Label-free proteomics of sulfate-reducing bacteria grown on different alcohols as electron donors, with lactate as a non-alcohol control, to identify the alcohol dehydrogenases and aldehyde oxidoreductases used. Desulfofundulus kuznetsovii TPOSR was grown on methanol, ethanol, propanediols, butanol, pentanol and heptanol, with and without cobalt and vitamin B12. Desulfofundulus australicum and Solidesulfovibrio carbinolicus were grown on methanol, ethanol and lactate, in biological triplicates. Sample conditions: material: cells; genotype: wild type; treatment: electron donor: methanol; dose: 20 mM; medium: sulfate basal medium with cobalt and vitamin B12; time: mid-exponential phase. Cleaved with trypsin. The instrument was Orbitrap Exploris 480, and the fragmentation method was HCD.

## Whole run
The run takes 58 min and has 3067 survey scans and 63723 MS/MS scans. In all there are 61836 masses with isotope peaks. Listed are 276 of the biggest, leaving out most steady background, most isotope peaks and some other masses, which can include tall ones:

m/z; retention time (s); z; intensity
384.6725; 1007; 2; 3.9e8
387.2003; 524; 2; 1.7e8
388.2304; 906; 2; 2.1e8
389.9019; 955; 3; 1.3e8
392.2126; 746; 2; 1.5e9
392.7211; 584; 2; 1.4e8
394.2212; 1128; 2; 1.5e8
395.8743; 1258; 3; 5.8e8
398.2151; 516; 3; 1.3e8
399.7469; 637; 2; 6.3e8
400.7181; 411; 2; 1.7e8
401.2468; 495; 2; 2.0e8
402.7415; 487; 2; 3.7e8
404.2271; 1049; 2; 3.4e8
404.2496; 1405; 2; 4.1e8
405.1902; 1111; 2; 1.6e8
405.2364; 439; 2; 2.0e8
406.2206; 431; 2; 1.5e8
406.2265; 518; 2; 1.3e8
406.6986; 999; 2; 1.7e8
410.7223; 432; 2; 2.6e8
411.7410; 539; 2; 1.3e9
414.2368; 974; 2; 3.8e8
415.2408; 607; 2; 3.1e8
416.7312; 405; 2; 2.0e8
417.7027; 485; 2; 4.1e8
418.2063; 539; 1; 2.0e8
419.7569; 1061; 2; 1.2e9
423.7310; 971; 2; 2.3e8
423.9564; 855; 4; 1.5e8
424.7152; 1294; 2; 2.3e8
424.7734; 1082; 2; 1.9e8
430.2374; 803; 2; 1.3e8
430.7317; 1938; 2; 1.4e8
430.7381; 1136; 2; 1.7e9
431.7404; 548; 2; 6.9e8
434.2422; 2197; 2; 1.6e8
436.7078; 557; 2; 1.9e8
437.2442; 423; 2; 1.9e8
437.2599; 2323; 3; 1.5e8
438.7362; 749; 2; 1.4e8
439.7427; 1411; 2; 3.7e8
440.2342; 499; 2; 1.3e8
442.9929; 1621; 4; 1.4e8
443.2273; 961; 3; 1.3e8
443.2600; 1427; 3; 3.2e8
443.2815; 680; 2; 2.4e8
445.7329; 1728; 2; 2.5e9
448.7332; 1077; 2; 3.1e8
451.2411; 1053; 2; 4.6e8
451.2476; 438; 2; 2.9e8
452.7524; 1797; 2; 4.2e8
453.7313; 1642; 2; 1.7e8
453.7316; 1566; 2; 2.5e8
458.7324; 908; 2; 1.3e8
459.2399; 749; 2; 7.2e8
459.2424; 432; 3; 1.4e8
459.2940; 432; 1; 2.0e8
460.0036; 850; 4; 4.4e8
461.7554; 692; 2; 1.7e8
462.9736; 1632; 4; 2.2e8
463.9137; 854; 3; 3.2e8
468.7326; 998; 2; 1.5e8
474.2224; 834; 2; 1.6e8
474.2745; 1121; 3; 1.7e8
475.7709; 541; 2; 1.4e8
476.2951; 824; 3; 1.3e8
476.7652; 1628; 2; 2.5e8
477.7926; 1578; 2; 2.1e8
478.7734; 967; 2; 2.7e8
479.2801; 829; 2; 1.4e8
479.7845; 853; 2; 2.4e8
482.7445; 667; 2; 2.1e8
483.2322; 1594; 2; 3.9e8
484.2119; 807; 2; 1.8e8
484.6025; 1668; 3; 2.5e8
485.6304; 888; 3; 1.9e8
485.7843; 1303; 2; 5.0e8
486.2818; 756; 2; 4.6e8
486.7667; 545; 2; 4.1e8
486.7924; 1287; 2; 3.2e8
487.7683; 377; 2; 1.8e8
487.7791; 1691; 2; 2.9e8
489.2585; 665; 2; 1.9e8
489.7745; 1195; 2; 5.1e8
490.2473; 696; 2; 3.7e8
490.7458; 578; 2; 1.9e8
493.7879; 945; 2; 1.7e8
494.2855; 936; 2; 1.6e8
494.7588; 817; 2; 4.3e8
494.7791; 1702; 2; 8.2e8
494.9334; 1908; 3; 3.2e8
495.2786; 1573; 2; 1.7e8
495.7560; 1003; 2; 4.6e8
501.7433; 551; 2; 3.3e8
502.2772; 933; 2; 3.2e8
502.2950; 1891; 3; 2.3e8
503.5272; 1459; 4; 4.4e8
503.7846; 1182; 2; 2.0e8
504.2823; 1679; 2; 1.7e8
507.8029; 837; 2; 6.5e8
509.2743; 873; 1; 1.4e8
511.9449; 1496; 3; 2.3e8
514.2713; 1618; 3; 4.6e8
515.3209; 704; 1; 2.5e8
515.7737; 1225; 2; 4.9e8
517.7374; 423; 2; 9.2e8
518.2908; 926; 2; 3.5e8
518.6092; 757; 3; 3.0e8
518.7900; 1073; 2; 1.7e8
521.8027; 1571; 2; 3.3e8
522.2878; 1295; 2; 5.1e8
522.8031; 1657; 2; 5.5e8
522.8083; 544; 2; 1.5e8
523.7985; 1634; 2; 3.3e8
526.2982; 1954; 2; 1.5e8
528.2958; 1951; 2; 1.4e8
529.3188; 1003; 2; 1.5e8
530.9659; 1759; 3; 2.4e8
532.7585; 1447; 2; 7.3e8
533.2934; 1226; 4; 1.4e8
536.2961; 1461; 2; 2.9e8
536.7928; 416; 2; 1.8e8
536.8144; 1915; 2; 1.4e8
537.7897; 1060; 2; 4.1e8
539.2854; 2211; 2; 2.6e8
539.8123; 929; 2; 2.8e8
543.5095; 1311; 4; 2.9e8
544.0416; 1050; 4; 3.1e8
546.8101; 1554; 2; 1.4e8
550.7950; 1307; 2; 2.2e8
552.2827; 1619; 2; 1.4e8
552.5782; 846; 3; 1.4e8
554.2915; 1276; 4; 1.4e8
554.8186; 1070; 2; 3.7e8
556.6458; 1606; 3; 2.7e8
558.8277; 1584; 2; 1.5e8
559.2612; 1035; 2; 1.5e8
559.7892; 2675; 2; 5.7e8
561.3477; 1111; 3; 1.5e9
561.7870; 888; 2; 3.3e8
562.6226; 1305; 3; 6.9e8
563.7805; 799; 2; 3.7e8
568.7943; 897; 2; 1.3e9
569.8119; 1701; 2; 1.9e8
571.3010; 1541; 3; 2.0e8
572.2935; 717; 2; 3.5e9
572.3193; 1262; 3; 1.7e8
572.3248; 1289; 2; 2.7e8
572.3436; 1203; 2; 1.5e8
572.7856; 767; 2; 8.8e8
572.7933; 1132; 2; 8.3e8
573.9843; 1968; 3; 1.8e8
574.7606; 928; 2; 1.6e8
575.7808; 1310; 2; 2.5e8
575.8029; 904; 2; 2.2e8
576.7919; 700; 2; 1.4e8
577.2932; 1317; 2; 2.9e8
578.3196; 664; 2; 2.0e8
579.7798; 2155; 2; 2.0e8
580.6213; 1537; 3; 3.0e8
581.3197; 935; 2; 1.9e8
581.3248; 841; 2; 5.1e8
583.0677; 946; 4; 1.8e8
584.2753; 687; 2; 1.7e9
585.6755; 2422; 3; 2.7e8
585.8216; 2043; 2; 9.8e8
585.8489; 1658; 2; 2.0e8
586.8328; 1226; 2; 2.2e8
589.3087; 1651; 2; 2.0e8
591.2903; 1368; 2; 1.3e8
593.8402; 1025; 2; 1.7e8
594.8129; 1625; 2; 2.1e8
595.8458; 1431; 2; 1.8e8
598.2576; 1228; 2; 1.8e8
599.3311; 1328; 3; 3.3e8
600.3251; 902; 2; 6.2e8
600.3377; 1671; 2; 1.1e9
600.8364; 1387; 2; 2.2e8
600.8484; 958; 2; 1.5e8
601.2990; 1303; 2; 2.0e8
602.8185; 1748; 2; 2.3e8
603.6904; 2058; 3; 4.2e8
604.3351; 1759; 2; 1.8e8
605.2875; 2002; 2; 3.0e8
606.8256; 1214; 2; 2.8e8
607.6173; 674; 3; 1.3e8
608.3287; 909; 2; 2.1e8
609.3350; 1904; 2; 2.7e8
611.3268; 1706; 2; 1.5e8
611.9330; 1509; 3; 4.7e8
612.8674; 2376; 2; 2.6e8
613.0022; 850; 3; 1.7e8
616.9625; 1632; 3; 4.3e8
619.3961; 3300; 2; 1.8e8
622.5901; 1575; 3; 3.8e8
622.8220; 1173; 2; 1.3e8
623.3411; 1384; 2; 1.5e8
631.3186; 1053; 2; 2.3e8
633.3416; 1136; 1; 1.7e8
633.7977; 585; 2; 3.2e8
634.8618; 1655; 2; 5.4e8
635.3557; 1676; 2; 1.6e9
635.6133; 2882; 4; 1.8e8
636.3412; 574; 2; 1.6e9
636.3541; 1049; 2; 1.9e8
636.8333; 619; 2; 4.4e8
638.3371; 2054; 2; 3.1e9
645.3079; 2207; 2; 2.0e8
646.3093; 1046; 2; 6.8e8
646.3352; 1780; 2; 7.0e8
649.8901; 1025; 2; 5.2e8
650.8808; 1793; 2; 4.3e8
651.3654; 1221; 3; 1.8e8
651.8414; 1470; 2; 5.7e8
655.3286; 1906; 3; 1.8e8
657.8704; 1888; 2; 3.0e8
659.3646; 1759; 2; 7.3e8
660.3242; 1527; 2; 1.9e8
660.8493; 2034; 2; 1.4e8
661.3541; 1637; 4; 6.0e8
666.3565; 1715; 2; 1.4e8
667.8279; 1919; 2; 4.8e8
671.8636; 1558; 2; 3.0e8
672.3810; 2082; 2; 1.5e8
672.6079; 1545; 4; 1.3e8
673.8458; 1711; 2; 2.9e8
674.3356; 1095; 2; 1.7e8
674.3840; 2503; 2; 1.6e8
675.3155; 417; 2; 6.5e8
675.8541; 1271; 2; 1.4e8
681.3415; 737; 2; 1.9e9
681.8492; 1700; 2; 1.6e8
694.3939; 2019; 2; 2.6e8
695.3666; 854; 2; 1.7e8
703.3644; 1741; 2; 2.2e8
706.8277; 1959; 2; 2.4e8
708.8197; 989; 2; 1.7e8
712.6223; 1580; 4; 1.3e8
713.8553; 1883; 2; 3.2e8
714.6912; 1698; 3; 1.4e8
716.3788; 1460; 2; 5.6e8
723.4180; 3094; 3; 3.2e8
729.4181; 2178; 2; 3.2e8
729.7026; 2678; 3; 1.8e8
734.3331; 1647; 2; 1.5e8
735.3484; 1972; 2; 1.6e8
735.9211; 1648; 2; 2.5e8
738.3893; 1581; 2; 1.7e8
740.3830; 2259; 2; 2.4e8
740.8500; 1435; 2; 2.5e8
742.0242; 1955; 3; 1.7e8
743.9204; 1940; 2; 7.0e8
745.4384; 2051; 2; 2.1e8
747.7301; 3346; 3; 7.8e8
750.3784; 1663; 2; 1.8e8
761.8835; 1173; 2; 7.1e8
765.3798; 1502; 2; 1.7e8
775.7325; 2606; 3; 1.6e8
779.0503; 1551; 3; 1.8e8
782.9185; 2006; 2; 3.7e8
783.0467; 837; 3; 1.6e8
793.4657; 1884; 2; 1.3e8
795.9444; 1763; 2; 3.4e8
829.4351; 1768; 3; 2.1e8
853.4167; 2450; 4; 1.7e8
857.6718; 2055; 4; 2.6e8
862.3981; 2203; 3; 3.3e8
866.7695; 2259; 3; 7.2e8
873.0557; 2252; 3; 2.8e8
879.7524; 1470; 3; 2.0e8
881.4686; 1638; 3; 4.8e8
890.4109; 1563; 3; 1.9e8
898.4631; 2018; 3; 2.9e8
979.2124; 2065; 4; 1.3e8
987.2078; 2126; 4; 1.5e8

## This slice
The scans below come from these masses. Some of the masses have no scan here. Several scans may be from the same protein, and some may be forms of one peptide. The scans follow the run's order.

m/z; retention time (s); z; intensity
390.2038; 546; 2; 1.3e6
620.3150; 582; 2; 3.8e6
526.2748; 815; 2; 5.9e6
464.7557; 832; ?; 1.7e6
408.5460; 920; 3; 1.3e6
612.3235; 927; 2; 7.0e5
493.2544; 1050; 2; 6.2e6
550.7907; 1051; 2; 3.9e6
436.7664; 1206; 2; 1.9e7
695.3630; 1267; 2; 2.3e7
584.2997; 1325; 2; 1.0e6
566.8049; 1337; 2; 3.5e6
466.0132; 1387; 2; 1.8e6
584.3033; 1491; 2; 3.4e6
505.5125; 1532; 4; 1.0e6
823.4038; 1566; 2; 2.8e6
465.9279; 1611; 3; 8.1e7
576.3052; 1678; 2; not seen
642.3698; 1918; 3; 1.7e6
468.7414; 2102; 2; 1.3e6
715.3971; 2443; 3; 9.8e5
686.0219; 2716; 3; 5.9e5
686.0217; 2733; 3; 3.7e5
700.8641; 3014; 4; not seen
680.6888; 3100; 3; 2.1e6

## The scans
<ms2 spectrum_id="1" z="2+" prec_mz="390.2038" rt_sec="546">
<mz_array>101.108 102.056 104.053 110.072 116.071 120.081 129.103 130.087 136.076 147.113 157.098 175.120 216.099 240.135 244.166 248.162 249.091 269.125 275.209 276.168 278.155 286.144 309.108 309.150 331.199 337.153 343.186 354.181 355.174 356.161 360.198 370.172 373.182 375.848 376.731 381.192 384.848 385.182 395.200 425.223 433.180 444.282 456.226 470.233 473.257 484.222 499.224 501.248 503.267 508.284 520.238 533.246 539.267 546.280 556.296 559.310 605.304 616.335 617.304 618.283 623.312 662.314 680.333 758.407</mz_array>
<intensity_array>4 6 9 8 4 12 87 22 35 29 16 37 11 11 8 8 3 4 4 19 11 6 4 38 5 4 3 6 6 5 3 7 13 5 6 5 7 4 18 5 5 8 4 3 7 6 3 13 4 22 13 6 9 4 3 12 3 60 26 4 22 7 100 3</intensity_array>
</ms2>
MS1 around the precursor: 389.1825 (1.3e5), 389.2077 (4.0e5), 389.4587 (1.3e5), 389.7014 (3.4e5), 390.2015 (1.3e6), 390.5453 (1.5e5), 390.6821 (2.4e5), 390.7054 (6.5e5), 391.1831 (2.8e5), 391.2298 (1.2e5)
Peak assignments: 101.108: Imm-K, 104.053: Imm-M, 129.103: a(2), 130.087: y(1)-NH3, 147.113: y(1), 157.098: b(2), 248.162: y(2), 249.091: internal-M[+15.9949]T, 286.144: internal-GDI, 331.199: y(3)-CH4SO, 395.200: y(3), 433.180: internal-GDIM[+15.9949], 444.282: y(4)-CH4SO, 508.284: y(4), 559.310: y(5)-CH4SO, 605.304: y(5)-H2O, 616.335: y(6)-CH4SO, 623.312: y(5), 680.333: y(6)
ID: VGDIM[+15.9949]TK
Confidence: 0.98

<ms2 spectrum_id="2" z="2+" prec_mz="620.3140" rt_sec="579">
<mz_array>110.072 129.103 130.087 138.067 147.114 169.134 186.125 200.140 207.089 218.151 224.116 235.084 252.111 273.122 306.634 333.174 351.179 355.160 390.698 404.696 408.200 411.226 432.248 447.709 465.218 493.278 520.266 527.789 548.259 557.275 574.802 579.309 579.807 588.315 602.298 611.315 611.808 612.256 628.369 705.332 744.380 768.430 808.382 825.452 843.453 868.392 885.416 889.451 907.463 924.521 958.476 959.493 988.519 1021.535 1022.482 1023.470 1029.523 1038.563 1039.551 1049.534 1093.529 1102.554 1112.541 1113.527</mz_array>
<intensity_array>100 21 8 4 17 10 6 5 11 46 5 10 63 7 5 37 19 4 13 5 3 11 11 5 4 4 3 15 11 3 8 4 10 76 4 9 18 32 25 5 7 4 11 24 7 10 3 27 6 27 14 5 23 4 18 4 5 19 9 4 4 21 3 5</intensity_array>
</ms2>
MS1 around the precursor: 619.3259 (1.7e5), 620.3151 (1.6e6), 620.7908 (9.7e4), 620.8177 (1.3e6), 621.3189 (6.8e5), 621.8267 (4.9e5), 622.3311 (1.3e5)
Peak assignments: 110.072: Imm-H, 129.103: y(1)-H2O, 130.087: y(1)-NH3, 147.114: y(1), 200.140: y(2)-H2O, 218.151: y(2), 224.116: a(2), 235.084: b(2)-NH3, 252.111: b(2), 306.634: b(6) 2+, 333.174: y(3), 351.179: b(3), 355.160: b(7) 2+, 404.696: b(8) 2+, 408.200: b(4), 411.226: internal-PVVD, 432.248: y(4), 465.218: b(5), 548.259: b(6)-CH4SO, 588.315: precursor-CH4SO 2+, 611.315: precursor-H2O 2+, 611.808: precursor-NH3 2+, 612.256: b(6), 628.369: y(6), 744.380: b(8)-CH4SO, 768.430: y(8)-CH4SO, 808.382: b(8), 825.452: y(9)-CH4SO, 843.453: b(9)-CH4SO, 889.451: y(9), 907.463: b(9), 924.521: y(10)-CH4SO, 958.476: b(10)-CH4SO, 988.519: y(10), 1022.482: b(10), 1029.523: b(11)-CH4SO, 1038.563: y(11)-CH4SO, 1093.529: b(11), 1102.554: y(11)
ID: HNVGGM[+15.9949]PVVDAK
Confidence: 0.99

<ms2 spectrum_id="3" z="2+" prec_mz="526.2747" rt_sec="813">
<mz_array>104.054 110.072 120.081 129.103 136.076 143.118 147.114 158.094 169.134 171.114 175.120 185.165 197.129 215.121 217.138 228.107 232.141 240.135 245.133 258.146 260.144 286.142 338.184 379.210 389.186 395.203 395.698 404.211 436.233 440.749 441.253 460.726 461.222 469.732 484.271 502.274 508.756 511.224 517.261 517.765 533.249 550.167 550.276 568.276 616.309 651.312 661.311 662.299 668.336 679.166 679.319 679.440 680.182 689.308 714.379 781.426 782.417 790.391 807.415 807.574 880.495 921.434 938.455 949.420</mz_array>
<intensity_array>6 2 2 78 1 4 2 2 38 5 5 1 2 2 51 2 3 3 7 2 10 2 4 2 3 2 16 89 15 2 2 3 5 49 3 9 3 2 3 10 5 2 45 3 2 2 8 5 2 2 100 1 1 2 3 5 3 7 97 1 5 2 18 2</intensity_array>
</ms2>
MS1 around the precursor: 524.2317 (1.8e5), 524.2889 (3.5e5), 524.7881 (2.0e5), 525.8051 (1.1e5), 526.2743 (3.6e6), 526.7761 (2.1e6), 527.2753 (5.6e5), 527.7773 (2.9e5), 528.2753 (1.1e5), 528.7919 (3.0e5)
Peak assignments: 104.054: Imm-M, 120.081: Imm-F, 158.094: y(1)-NH3, 175.120: y(1), 217.138: a(2), 232.141: y(2), 240.135: internal-KE-H2O, 245.133: b(2), 258.146: internal-KE, 260.144: internal-MK, 379.210: y(3), 389.186: internal-MKE, 395.203: y(7)-H2O 2+, 395.698: y(7)-NH3 2+, 404.211: y(7) 2+, 436.233: y(4), 460.726: y(8)-H2O 2+, 461.222: y(8)-NH3 2+, 469.732: y(8) 2+, 502.274: b(4), 517.765: precursor-NH3 2+, 533.249: y(5)-NH3, 550.276: y(5), 661.311: y(6)-H2O, 662.299: y(6)-NH3, 679.319: y(6), 790.391: y(7)-NH3, 807.415: y(7), 921.434: y(8)-NH3, 938.455: y(8)
ID: LMKENGFGR
Confidence: 0.99

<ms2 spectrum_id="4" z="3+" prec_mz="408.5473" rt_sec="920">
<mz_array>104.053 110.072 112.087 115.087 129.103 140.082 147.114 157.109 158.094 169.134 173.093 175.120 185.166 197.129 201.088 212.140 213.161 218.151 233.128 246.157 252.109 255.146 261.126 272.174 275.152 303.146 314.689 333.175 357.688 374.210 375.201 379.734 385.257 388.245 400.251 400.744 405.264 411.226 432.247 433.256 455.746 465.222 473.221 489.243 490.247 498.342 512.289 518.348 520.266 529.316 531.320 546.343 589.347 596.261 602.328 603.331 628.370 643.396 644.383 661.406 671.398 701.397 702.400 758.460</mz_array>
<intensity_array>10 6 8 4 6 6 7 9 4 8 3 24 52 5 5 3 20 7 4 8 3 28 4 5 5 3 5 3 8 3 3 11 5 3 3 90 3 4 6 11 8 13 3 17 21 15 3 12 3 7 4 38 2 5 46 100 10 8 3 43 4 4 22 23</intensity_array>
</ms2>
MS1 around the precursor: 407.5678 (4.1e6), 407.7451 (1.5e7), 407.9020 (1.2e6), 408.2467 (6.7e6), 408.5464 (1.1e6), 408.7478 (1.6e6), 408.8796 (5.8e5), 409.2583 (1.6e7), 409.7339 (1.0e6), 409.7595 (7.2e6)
Against scan 2, this peptide measures about 15.99 Da lighter. Recurring here: scan 2's b(2), b(5), y(1), y(2), y(3), y(4) and y(6). Moved by the same mass: that scan's b(6) to 596.261.
Peak assignments: 104.053: Imm-M, 110.072: Imm-H, 129.103: y(1)-H2O, 147.114: y(1), 218.151: y(2), 252.109: b(2), 314.689: y(6) 2+, 333.175: y(3), 432.247: y(4), 465.222: b(5), 531.320: y(5), 596.261: b(6), 628.370: y(6)
ID: HNVGGMPVVDAK
Confidence: 0.90

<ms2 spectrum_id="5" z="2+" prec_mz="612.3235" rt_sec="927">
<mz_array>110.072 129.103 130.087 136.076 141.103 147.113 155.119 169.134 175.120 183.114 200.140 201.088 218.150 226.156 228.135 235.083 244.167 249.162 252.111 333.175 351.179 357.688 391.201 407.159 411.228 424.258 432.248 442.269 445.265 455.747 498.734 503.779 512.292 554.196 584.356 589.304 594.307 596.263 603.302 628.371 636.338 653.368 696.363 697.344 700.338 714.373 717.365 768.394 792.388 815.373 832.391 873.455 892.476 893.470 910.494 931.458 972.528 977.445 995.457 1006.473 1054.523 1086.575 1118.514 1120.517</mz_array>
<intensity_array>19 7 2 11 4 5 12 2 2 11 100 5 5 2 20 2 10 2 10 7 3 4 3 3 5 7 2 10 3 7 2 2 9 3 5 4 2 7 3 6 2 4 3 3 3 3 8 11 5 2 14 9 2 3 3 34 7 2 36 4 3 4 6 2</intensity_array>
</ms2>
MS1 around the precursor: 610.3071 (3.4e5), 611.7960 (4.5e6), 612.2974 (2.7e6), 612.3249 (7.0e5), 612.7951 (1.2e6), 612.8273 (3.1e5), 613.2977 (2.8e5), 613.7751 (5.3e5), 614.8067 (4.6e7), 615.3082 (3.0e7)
The same neutral mass as scan 4, in a different charge state and at about the same time. Recurring here: scan 4's b(2), b(6), y(1), y(2), y(3), y(4) and y(6).
Peak assignments: 110.072: Imm-H, 129.103: y(1)-H2O, 130.087: y(1)-NH3, 147.113: y(1), 200.140: y(2)-H2O, 218.150: y(2), 235.083: b(2)-NH3, 252.111: b(2), 333.175: y(3), 351.179: b(3), 432.248: y(4), 596.263: b(6), 603.302: precursor-H2O 2+, 628.371: y(6), 792.388: b(8), 873.455: y(9), 972.528: y(10), 1006.473: b(10), 1086.575: y(11)
ID: HNVGGMPVVDAK
Confidence: 0.90
Looks chimeric with: NIYDQM[+15.9949]PTPK/2 at m/z 611.80, with 228.135: b(2), 244.167: y(2), 391.201: b(3), 442.269: y(4), 589.304: y(5), 717.365: y(6), 832.391: y(7), 995.457: y(8)

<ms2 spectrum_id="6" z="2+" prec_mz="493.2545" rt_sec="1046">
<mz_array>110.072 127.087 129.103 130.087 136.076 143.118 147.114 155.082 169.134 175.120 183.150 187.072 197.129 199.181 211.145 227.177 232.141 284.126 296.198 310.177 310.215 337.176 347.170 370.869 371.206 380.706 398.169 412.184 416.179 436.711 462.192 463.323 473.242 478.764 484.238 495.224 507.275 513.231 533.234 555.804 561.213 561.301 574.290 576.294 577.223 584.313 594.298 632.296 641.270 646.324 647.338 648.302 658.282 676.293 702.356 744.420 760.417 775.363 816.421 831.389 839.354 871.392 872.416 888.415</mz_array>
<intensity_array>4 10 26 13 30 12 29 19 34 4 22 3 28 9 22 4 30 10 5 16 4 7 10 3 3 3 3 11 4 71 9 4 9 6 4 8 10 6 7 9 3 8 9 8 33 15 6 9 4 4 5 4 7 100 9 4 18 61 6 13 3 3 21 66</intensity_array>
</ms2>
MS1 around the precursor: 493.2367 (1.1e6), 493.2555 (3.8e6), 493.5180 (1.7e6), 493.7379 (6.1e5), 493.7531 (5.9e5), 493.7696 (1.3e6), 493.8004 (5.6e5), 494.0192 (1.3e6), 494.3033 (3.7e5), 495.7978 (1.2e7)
Peak assignments: 169.134: internal-PV-CO, 175.120: y(1), 183.150: a(2), 197.129: internal-PV, 211.145: b(2), 232.141: y(2), 296.198: internal-PVV, 310.215: b(3), 347.170: y(3), 436.711: y(8) 2+, 462.192: y(4), 577.223: y(5), 658.282: y(6)-H2O, 676.293: y(6), 775.363: y(7), 872.416: y(8)
ID: LPVVDDDGR
Confidence: 0.99

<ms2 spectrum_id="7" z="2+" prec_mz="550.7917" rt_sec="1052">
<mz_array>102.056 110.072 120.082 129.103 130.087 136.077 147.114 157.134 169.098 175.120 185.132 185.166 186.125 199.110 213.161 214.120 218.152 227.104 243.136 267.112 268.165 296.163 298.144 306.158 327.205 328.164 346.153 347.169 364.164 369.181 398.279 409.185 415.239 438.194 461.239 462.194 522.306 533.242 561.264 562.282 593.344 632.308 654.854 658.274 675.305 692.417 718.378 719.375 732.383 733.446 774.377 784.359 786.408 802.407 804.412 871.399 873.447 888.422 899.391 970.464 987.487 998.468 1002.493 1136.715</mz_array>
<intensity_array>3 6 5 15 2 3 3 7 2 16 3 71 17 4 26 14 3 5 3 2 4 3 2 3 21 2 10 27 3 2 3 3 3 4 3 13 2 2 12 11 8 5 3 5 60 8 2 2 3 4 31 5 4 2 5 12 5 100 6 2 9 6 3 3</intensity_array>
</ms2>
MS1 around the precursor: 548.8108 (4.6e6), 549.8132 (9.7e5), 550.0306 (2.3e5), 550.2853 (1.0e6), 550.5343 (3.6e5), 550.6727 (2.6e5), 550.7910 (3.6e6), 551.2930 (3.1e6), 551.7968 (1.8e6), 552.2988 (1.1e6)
Peak assignments: 175.120: y(1), 185.166: a(2), 186.125: internal-VN-CO, 213.161: b(2), 214.120: internal-VN, 327.205: b(3), 328.164: internal-NVN, 347.169: y(3), 462.194: y(4), 522.306: b(5)-H2O, 561.264: y(5), 658.274: y(6)-NH3, 675.305: y(6), 774.377: y(7), 871.399: y(8)-NH3, 888.422: y(8), 970.464: y(9)-NH3, 987.487: y(9)
ID: LVNVNVDGDR
Confidence: 0.99

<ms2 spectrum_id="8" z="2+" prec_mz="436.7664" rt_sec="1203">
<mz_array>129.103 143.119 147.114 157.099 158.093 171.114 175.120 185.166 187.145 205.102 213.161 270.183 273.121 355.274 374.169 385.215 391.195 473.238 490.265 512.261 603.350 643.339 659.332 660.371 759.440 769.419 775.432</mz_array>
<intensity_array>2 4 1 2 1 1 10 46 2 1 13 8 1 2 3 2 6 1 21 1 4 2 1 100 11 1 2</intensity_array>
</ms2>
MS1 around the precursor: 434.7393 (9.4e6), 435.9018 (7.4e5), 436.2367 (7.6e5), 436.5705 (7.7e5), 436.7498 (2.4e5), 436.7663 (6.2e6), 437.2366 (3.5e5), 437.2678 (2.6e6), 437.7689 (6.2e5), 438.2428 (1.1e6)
Peak assignments: 129.103: internal-VG-CO, 143.119: internal-GI-CO, 157.099: internal-VG, 158.093: y(1)-NH3, 171.114: internal-GI, 175.120: y(1), 185.166: a(2), 213.161: b(2), 270.183: b(3), 273.121: y(2)-NH3, 374.169: y(3)-NH3, 391.195: y(3), 473.238: y(4)-NH3, 490.265: y(4), 603.350: y(5), 643.339: y(6)-NH3, 660.371: y(6), 759.440: y(7)
ID: LVGIVTDR
Confidence: 0.99

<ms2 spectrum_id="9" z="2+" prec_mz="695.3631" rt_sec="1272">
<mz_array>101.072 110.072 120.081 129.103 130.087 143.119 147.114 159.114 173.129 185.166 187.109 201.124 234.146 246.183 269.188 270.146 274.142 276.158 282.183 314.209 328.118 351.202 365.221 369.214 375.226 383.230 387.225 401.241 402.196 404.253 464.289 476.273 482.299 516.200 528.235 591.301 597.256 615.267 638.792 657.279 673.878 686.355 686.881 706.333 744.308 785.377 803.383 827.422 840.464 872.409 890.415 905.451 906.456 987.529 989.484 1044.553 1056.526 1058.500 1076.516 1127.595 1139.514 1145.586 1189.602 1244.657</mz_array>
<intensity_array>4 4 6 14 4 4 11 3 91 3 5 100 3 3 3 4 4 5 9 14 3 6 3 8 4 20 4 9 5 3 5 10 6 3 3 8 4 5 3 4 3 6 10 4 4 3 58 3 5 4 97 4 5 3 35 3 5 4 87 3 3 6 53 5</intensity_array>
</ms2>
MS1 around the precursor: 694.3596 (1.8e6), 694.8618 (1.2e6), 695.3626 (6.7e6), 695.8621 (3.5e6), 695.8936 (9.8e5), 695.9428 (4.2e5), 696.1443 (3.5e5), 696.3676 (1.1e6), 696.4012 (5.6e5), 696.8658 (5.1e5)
Peak assignments: 129.103: y(1)-H2O, 130.087: y(1)-NH3, 147.114: y(1), 159.114: internal-SV-CO, 173.129: a(2), 187.109: internal-SV, 201.124: b(2), 274.142: internal-SVS, 276.158: y(2), 314.209: b(3), 328.118: internal-PDD, 375.226: y(3), 383.230: b(4)-H2O, 387.225: internal-ISVS, 401.241: b(4), 402.196: y(7) 2+, 476.273: y(4), 482.299: b(5)-H2O, 528.235: internal-PDDTV, 591.301: y(5), 657.279: internal-PDDTVE, 686.355: precursor-H2O 2+, 706.333: y(6), 785.377: y(7)-H2O, 803.383: y(7), 872.409: y(8)-H2O, 890.415: y(8), 989.484: y(9), 1058.500: y(10)-H2O, 1076.516: y(10), 1189.602: y(11)
ID: TVISVSPDDTVEK
Confidence: 0.99
Looks chimeric with: ARLEAPTTFGTVK/2 at m/z 695.90, with 246.183: y(2), 404.253: y(4), 840.464: b(8), 987.529: b(9), 1044.553: b(10)

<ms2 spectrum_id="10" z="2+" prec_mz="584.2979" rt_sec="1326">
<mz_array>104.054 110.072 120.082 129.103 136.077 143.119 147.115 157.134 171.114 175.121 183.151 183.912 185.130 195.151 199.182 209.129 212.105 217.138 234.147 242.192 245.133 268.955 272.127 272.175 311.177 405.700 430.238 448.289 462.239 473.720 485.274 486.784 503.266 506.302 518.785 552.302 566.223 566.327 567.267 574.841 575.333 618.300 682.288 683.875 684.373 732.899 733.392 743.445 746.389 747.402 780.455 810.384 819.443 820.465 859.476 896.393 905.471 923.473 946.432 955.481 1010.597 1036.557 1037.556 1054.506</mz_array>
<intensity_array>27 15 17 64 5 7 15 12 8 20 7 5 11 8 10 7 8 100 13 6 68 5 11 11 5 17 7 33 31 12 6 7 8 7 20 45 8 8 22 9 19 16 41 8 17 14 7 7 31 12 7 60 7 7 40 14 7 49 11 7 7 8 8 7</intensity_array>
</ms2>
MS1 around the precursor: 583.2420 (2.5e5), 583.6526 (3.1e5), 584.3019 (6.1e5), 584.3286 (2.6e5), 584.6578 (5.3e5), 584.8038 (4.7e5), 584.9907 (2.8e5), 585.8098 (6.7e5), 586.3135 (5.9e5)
Peak assignments: 104.054: Imm-M, 129.103: y(1)-H2O, 147.115: y(1), 217.138: a(2), 234.147: y(2), 245.133: b(2), 405.700: y(6) 2+, 430.238: y(7)-CH4SO 2+, 462.239: y(7) 2+, 486.784: y(8)-CH4SO 2+, 503.266: y(4)-CH4SO, 518.785: y(8) 2+, 552.302: precursor-CH4SO 2+, 567.267: y(4), 682.288: y(5), 746.389: y(6)-CH4SO, 810.384: y(6), 859.476: y(7)-CH4SO, 905.471: y(7)-H2O, 923.473: y(7), 1036.557: y(8), 1037.556: y(8) 13C
ID: MLIKDWM[+15.9949]SK
Confidence: 0.90

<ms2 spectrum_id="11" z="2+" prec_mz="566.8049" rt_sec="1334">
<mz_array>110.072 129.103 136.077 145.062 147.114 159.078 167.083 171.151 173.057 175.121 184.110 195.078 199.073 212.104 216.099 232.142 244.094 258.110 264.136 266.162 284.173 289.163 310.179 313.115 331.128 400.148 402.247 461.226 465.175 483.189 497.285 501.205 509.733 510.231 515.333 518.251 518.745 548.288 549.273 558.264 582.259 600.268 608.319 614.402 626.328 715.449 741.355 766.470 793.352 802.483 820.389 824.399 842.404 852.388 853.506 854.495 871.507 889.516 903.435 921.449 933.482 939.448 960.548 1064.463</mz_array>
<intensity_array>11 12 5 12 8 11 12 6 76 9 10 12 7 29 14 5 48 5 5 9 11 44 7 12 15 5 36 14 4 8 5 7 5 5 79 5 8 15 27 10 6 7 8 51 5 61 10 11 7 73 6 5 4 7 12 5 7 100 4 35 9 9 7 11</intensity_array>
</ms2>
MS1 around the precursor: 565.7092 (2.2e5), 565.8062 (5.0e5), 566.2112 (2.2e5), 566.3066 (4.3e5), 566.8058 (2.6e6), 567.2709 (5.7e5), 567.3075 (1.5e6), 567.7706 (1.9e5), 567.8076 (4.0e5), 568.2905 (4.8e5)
Peak assignments: 145.062: a(2), 159.078: internal-AS, 173.057: b(2), 175.121: y(1), 216.099: a(3), 232.142: y(2), 244.094: b(3), 289.163: y(3), 313.115: b(4)-H2O, 331.128: b(4), 400.148: b(5)-H2O, 402.247: y(4), 515.333: y(5), 600.268: b(7)-H2O, 614.402: y(6), 715.449: y(7), 802.483: y(8), 871.507: y(9)-H2O, 889.516: y(9), 960.548: y(10)
ID: DGASSTVLLGGR
Confidence: 0.99

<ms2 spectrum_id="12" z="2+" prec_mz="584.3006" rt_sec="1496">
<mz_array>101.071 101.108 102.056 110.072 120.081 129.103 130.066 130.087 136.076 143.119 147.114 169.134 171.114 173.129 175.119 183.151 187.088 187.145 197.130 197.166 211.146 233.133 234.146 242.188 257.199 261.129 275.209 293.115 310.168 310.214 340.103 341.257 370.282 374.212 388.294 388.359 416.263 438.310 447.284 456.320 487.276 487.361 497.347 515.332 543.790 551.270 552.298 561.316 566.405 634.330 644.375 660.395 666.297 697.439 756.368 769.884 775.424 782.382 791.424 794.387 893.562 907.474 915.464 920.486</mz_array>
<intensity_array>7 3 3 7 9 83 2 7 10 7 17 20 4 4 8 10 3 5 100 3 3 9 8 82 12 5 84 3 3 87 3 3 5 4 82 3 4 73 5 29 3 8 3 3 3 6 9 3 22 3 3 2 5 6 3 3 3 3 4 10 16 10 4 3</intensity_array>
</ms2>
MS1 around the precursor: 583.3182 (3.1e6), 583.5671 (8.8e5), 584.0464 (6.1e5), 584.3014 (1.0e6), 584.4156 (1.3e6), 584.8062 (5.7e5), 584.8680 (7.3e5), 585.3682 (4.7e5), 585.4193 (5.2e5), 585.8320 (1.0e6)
Peak assignments: 101.108: Imm-K, 129.103: y(1)-H2O, 130.087: y(1)-NH3, 147.114: y(1), 197.130: b(2)-CH4SO, 233.133: a(2), 234.146: y(2), 261.129: b(2), 310.214: b(3)-CH4SO, 374.212: b(3), 438.310: b(4)-CH4SO, 551.270: y(4), 666.297: y(5), 794.387: y(6), 907.474: y(7)
ID: M[+15.9949]LIKDWMSK
Confidence: 0.90

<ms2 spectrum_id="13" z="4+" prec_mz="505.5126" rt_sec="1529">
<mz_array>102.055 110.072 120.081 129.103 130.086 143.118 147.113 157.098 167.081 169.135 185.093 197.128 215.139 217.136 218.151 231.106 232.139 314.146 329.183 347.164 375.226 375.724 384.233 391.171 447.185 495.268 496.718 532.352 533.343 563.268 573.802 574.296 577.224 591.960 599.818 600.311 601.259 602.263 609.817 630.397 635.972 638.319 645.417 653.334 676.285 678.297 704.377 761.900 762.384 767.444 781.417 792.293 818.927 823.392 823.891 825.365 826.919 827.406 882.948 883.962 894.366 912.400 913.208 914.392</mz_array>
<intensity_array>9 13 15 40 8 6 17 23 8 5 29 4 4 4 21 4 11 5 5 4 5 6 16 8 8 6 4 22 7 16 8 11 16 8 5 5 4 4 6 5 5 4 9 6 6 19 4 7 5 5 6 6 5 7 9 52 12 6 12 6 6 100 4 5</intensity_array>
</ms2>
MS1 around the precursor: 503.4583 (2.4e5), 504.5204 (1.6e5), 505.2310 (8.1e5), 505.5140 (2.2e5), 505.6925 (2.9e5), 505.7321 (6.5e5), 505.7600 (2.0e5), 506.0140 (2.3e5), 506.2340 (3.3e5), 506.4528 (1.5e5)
Peak assignments: 102.055: Imm-E, 120.081: Imm-F, 217.136: a(2), 232.139: y(2), 347.164: y(3), 573.802: b(10) 2+, 577.224: y(5), 591.960: y(16) 3+, 599.818: y(11) 2+, 676.285: y(6), 823.392: y(15) 2+, 823.891: y(15) 2+ 13C, 827.406: b(15)-H2O 2+
ID: LMKENGFGRLPVVDDDGR via the M+1 peak
Confidence: 0.80

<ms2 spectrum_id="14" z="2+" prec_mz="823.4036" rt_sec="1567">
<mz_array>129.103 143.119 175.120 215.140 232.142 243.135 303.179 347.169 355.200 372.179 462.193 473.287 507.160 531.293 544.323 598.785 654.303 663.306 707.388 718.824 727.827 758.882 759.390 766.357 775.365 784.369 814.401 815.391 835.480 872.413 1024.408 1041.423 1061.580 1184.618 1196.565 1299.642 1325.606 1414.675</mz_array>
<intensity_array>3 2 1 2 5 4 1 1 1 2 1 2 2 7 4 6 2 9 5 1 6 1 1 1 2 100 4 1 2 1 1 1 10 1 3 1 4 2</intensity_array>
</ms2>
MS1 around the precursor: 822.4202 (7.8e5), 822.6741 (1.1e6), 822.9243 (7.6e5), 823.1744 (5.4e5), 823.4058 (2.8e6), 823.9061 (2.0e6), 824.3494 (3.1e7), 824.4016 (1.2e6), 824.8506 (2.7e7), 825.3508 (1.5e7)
Against scan 6, this peptide measures about 660.30 Da heavier. Recurring here: scan 6's y(1), y(2), y(3), y(4), y(7) and y(8).
Peak assignments: 175.120: y(1), 232.142: y(2), 347.169: y(3), 462.193: y(4), 727.827: b(14)-NH3 2+, 758.882: y(14) 2+, 759.390: y(14) 2+ 13C, 775.365: y(7), 814.401: precursor-H2O 2+, 872.413: y(8), 1184.618: b(11), 1299.642: b(12), 1414.675: b(13)
ID: ENGFGRLPVVDDDGR
Confidence: 0.90

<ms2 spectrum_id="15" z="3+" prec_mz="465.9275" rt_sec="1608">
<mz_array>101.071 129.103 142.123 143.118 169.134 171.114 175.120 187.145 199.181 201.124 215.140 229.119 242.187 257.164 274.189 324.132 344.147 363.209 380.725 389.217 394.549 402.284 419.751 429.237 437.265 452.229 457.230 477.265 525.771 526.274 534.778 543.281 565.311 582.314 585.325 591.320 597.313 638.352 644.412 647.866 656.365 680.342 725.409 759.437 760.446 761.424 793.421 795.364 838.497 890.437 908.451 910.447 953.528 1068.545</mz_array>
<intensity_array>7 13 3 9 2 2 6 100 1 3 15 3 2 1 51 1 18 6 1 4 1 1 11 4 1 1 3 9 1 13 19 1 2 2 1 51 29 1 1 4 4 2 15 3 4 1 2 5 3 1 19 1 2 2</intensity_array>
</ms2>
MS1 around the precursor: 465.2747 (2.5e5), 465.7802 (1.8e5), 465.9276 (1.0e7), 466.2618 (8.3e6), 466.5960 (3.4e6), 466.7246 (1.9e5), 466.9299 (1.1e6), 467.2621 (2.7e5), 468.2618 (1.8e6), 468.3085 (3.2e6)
Peak assignments: 175.120: y(1), 187.145: a(2), 201.124: internal-LD-CO, 215.140: b(2), 229.119: internal-LD, 242.187: internal-LK, 257.164: y(2)-NH3, 274.189: y(2), 324.132: internal-AHD, 344.147: internal-LDD, 363.209: y(6) 2+, 389.217: y(3), 394.549: y(10) 3+, 419.751: y(7) 2+, 452.229: internal-KAHD, 457.230: internal-ILDD, 477.265: y(8) 2+, 525.771: y(9)-H2O 2+, 526.274: y(4), 534.778: y(9) 2+, 582.314: y(10)-H2O 2+, 591.320: y(10) 2+, 597.313: y(5), 647.866: y(11) 2+, 725.409: y(6), 838.497: y(7), 953.528: y(8), 1068.545: y(9)
ID: TILDDLKAHDVR
Confidence: 0.99

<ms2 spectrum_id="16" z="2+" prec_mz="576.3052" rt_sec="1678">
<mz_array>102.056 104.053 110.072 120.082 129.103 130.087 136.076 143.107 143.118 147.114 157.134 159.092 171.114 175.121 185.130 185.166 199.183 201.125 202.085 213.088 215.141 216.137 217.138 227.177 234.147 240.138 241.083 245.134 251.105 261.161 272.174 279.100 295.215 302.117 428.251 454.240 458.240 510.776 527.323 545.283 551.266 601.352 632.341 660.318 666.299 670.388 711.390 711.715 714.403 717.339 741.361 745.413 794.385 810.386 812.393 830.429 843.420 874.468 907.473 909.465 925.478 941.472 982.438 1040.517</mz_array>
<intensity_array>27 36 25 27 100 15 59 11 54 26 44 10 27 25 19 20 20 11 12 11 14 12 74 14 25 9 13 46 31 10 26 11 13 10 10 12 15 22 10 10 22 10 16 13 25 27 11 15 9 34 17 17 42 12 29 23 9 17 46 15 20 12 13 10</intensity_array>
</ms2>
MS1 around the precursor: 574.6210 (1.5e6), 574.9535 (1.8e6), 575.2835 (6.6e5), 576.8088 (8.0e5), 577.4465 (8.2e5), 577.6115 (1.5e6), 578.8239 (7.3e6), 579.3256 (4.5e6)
Against scan 10, this peptide measures about 15.99 Da lighter. The peaks in common include that scan's b(2), y(1) and y(2). Moved by the same mass, divided by the ion's charge: scan 10's y(5) to 666.299, y(6) to 794.385, y(7) to 907.473, y(7) 2+ to 454.240.
Peak assignments: 104.053: Imm-M, 129.103: y(1)-H2O, 130.087: y(1)-NH3, 147.114: y(1), 159.092: Imm-W, 216.137: y(2)-H2O, 217.138: a(2), 234.147: y(2), 245.134: b(2), 454.240: y(7) 2+, 510.776: y(8) 2+, 551.266: y(4), 666.299: y(5), 794.385: y(6), 907.473: y(7)
ID: MLIKDWMSK
Confidence: 0.99

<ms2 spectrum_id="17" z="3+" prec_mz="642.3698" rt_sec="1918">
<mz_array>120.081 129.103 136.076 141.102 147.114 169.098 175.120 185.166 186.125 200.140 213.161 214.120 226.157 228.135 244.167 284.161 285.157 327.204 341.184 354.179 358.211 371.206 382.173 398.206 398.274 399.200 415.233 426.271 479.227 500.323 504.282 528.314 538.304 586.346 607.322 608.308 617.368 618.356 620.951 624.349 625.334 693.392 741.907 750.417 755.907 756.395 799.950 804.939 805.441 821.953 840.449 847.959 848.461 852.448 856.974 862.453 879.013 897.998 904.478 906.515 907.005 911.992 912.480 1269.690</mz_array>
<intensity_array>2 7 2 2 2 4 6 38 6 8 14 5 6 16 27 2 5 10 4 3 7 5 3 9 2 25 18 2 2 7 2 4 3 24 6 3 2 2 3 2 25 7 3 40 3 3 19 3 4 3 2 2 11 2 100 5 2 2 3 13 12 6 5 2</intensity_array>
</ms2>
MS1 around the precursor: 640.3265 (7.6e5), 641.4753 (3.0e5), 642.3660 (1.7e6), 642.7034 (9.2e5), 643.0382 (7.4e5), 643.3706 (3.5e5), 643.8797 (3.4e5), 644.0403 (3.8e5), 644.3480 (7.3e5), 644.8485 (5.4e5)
Against scan 7, this peptide measures about 824.52 Da heavier. Shared peaks include scan 7's b(2), b(3) and y(1).
Peak assignments: 175.120: y(1), 185.166: a(2), 186.125: internal-VN-CO, 213.161: b(2), 214.120: internal-VN, 327.204: b(3), 426.271: b(4), 500.323: y(8) 2+, 504.282: y(4), 586.346: y(10) 2+, 617.368: y(5), 693.392: y(12) 2+, 741.907: y(13)-NH3 2+, 750.417: y(13) 2+, 799.950: y(14) 2+, 847.959: y(15)-H2O 2+, 848.461: y(15)-NH3 2+, 856.974: y(15) 2+, 897.998: y(16)-NH3 2+, 906.515: y(16) 2+, 1269.690: y(11)-NH3
ID: LVNVNVDGDRLLLVTER
Confidence: 0.99

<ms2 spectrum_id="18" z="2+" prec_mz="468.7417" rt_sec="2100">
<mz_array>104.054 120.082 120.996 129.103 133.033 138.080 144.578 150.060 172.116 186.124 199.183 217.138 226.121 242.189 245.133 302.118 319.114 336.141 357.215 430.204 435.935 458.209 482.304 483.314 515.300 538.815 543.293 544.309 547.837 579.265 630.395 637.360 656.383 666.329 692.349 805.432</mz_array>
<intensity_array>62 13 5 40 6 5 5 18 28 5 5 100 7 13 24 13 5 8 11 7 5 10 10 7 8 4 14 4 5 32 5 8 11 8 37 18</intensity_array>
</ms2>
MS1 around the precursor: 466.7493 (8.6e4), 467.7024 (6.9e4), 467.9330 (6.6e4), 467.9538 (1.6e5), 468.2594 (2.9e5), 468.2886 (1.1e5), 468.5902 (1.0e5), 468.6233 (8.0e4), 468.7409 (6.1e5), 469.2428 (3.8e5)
Against scan 16, this peptide measures about 215.13 Da lighter. The peaks in common include that scan's b(2). Shifted by that mass: scan 16's y(4) to 336.141 (y(2) here), y(6) to 579.265 (y(4) here), y(7) to 692.349 (y(5) here).
Peak assignments: 104.054: Imm-M, 150.060: y(1), 217.138: a(2), 242.189: internal-IK, 245.133: b(2), 302.118: internal-DW, 336.141: y(2), 357.215: internal-IKD, 543.293: internal-IKDW, 579.265: y(4), 692.349: y(5), 805.432: y(6)
ID: MLIKDWM
Confidence: 0.99

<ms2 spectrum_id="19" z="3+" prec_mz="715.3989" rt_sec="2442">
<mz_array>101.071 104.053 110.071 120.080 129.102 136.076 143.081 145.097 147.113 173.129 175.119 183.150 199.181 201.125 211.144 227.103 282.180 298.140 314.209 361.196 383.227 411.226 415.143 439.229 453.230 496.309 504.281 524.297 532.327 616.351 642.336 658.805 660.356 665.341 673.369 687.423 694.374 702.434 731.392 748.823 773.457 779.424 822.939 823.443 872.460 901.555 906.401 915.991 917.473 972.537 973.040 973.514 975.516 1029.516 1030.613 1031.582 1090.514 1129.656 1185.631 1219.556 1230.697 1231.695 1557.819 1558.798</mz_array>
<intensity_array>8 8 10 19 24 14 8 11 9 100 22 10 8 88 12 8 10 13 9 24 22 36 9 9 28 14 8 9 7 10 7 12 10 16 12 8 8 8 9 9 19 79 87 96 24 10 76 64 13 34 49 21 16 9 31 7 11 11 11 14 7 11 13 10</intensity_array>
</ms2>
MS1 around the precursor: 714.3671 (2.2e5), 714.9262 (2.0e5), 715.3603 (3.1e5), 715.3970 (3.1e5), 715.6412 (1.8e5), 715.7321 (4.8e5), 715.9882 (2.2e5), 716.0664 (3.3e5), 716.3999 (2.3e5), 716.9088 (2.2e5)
Against scan 9, the neutral mass is about 754.46 Da heavier. Shared peaks include that scan's b(2) and b(3). Shifted by that mass, divided by the ion's charge: that scan's y(2) to 1030.613 (y(9) here), y(7) to 1557.819 (y(14) here), y(7) 2+ to 779.424 (y(14) 2+ here).
Peak assignments: 104.053: Imm-M, 143.081: internal-AA, 173.129: a(2), 175.119: y(1), 201.125: b(2), 314.209: b(3), 383.227: b(4)-H2O, 415.143: internal-SPDD, 532.327: y(4), 673.369: y(12) 2+, 702.434: y(6), 773.457: y(7), 779.424: y(14) 2+, 822.939: y(15) 2+, 872.460: y(16) 2+, 901.555: y(8), 915.991: y(17) 2+, 972.537: y(18) 2+, 973.040: y(18) 2+ 13C, 1030.613: y(9), 1129.656: y(10), 1557.819: y(14)
ID: TVISVSPDDTVEKAAVLMLR
Confidence: 0.99
Looks chimeric with: LPEALPAMMDWR/2 at m/z 715.36, with 211.144: b(2), 361.196: y(2), 411.226: b(4), 823.443: b(8), 906.401: y(7), 1090.514: y(9), 1219.556: y(10)

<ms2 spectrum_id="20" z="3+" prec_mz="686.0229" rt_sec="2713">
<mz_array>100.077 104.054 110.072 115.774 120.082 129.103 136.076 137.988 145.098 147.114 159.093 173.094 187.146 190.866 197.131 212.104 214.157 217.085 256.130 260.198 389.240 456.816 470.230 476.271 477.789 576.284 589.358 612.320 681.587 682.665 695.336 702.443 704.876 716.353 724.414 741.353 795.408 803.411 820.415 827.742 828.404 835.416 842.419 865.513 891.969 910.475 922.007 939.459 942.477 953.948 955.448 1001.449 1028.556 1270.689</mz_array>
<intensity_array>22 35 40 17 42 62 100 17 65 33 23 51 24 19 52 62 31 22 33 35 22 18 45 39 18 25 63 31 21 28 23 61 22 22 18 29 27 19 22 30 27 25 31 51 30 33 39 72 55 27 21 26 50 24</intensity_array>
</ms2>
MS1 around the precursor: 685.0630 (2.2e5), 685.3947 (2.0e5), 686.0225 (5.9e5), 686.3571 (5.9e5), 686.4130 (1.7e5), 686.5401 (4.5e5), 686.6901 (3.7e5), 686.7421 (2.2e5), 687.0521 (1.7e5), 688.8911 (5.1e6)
Peak assignments: 104.054: Imm-M, 110.072: Imm-H, 129.103: y(1)-H2O, 136.076: Imm-Y, 145.098: a(2), 147.114: y(1), 173.094: b(2), 217.085: internal-SE, 256.130: b(3)-H2O, 260.198: y(2), 389.240: y(3), 476.271: y(4), 589.358: y(5), 702.443: y(6), 803.411: y(13)-CH4SO 2+, 835.416: y(13) 2+, 865.513: y(7), 891.969: y(14) 2+, 942.477: y(15) 2+, 955.448: b(16) 2+, 1028.556: y(8), 1270.689: y(10)
ID: ATTLDM[+15.9949]HELYYLLSEIK
Confidence: 0.99

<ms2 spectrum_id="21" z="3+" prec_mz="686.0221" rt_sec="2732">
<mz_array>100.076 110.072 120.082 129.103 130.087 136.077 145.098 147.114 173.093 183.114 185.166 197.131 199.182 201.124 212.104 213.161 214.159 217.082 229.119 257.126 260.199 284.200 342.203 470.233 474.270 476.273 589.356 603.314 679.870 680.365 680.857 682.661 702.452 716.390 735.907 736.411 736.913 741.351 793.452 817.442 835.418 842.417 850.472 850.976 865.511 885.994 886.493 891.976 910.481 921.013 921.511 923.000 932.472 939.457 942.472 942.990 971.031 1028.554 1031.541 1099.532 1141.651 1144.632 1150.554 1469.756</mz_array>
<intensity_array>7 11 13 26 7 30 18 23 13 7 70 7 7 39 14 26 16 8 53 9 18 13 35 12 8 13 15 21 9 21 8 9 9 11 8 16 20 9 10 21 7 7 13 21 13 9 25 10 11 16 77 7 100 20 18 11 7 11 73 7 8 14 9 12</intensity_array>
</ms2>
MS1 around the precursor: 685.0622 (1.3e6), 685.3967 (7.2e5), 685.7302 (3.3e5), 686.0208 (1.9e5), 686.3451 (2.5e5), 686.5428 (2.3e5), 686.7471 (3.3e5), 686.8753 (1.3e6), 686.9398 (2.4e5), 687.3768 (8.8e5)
The same precursor as scan 20 and at about the same time. Recurring here: scan 20's y(4), y(5), y(6), y(7), y(8), y(13) 2+, y(14) 2+ and y(15) 2+.
Peak assignments: 110.072: Imm-H, 129.103: y(1)-H2O, 130.087: y(1)-NH3, 136.077: Imm-Y, 145.098: a(2), 147.114: y(1), 173.093: b(2), 260.199: y(2), 476.273: y(4), 589.356: y(5), 702.452: y(6), 835.418: y(13) 2+, 865.511: y(7), 891.976: y(14) 2+, 910.481: y(15)-CH4SO 2+, 942.472: y(15) 2+, 1028.554: y(8), 1141.651: y(9)
ID: ATTLDM[+15.9949]HELYYLLSEIK
Confidence: 0.99
Looks chimeric with: DLLVDTLEEAVR/2 at m/z 686.87, with 229.119: b(2), 342.203: b(3), 474.270: y(4), 603.314: y(5), 817.442: y(7), 932.472: y(8), 1031.541: y(9), 1144.632: y(10)

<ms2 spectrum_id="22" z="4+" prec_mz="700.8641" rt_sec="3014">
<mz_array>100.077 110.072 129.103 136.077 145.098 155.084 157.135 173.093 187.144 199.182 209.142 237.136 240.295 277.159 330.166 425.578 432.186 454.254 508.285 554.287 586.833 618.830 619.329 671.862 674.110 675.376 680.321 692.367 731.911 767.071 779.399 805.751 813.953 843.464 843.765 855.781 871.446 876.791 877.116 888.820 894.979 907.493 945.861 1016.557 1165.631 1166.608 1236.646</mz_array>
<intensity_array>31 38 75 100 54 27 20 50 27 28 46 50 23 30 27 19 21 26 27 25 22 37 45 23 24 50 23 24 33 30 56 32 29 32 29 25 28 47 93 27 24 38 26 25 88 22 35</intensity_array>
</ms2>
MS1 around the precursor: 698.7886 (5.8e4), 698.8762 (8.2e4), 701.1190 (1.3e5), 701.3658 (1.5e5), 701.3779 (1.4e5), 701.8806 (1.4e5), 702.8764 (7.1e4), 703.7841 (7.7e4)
Peak assignments: 110.072: Imm-H, 129.103: y(1)-H2O, 136.077: Imm-Y, 145.098: a(2), 155.084: b(2)-H2O, 173.093: b(2), 330.166: internal-TLD, 454.254: y(8) 2+, 508.285: y(4), 586.833: y(11)-CH4SO 2+, 618.830: y(11) 2+, 619.329: y(11) 2+ 13C, 675.376: y(12) 2+, 680.321: y(6), 731.911: y(13) 2+, 767.071: y(19) 3+, 779.399: y(7), 876.791: y(22) 3+, 894.979: y(15) 2+, 907.493: y(8), 1236.646: y(11)
ID: ATTLDMHELYYLLSEIKVGDIM[+15.9949]TK
Confidence: 0.90

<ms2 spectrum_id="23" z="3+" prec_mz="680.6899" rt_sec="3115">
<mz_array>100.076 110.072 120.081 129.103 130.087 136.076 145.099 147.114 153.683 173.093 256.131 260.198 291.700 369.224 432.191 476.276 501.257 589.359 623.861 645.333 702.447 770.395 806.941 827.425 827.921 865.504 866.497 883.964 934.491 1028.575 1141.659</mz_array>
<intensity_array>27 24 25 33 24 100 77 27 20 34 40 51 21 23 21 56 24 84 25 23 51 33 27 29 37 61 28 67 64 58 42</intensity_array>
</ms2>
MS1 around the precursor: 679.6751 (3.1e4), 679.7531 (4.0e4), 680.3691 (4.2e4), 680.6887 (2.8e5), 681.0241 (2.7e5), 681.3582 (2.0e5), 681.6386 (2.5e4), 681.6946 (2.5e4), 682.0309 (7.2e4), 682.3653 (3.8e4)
Compared with scan 21, this peptide measures about 16.00 Da lighter. Recurring here: scan 21's y(1), y(2), y(4), y(5), y(6), y(7), y(8) and y(9). Shifted by that mass, divided by the ion's charge: scan 21's y(13) 2+ to 827.425, y(14) 2+ to 883.964, y(15) 2+ to 934.491.
Peak assignments: 110.072: Imm-H, 129.103: y(1)-H2O, 130.087: y(1)-NH3, 136.076: Imm-Y, 145.099: a(2), 147.114: y(1), 173.093: b(2), 256.131: b(3)-H2O, 260.198: y(2), 476.276: y(4), 589.359: y(5), 702.447: y(6), 827.425: y(13) 2+, 827.921: y(13) 2+ 13C, 865.504: y(7), 883.964: y(14) 2+, 934.491: y(15) 2+, 1028.575: y(8), 1141.659: y(9)
ID: ATTLDMHELYYLLSEIK
Confidence: 0.99

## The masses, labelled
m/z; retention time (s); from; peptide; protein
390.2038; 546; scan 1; VGDIM[+15.9949]TK; CBS domain-containing protein (A0A4P6HHV2)
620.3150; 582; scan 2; HNVGGM[+15.9949]PVVDAK; CBS domain-containing protein (A0A4P6HHV2)
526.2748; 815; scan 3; LMKENGFGR; CBS domain-containing protein (A0A4P6HHV2)
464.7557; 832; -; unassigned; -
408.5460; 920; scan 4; HNVGGMPVVDAK; CBS domain-containing protein (A0A4P6HHV2)
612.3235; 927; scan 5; HNVGGMPVVDAK; CBS domain-containing protein (A0A4P6HHV2)
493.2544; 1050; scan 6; LPVVDDDGR; CBS domain-containing protein (A0A4P6HHV2)
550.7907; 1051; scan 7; LVNVNVDGDR; Uncharacterized protein (A0A4P6HS64)
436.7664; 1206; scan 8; LVGIVTDR; CBS domain-containing protein (A0A4P6HHV2)
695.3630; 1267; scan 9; TVISVSPDDTVEK; CBS domain-containing protein (A0A4P6HHV2)
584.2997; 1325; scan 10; MLIKDWM[+15.9949]SK; CBS domain-containing protein (A0A4P6HHV2)
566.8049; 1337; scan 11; DGASSTVLLGGR; Uncharacterized protein (A0A4P6HS64)
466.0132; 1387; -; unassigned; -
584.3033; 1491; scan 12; M[+15.9949]LIKDWMSK; CBS domain-containing protein (A0A4P6HHV2)
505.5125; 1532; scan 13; LMKENGFGRLPVVDDDGR via the M+1 peak (uncertain); CBS domain-containing protein (A0A4P6HHV2), if the peptide is right
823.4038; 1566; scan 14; ENGFGRLPVVDDDGR; CBS domain-containing protein (A0A4P6HHV2)
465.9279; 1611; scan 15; TILDDLKAHDVR; CBS domain-containing protein (A0A4P6HHV2)
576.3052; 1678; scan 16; MLIKDWMSK; CBS domain-containing protein (A0A4P6HHV2)
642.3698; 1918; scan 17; LVNVNVDGDRLLLVTER; Uncharacterized protein (A0A4P6HS64)
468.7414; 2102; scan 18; MLIKDWM; CBS domain-containing protein (A0A4P6HHV2)
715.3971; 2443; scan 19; TVISVSPDDTVEKAAVLMLR; CBS domain-containing protein (A0A4P6HHV2)
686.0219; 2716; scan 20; ATTLDM[+15.9949]HELYYLLSEIK; CBS domain-containing protein (A0A4P6HHV2)
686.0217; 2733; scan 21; ATTLDM[+15.9949]HELYYLLSEIK; CBS domain-containing protein (A0A4P6HHV2)
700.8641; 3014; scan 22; ATTLDMHELYYLLSEIKVGDIM[+15.9949]TK; CBS domain-containing protein (A0A4P6HHV2)
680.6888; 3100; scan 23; ATTLDMHELYYLLSEIK; CBS domain-containing protein (A0A4P6HHV2)

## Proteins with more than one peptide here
- Scans 1, 2, 3, 4, 5, 6, 8, 9, 10, 12, 14, 15, 16, 18, 19, 20, 21, 22 and 23: 13 peptides of CBS domain-containing protein (C3Y92_01935, A0A4P6HHV2, Solidesulfovibrio carbinolicus). These scans cover residues 1-9, 26-51, 61-116 and 158-169 of its 220 residues. Scan 13 may belong here too.
- Scans 7, 11 and 17: 3 peptides of Uncharacterized protein (C3Y92_17960, A0A4P6HS64, Solidesulfovibrio carbinolicus). These scans cover residues 43-54 and 120-136 of its 158 residues.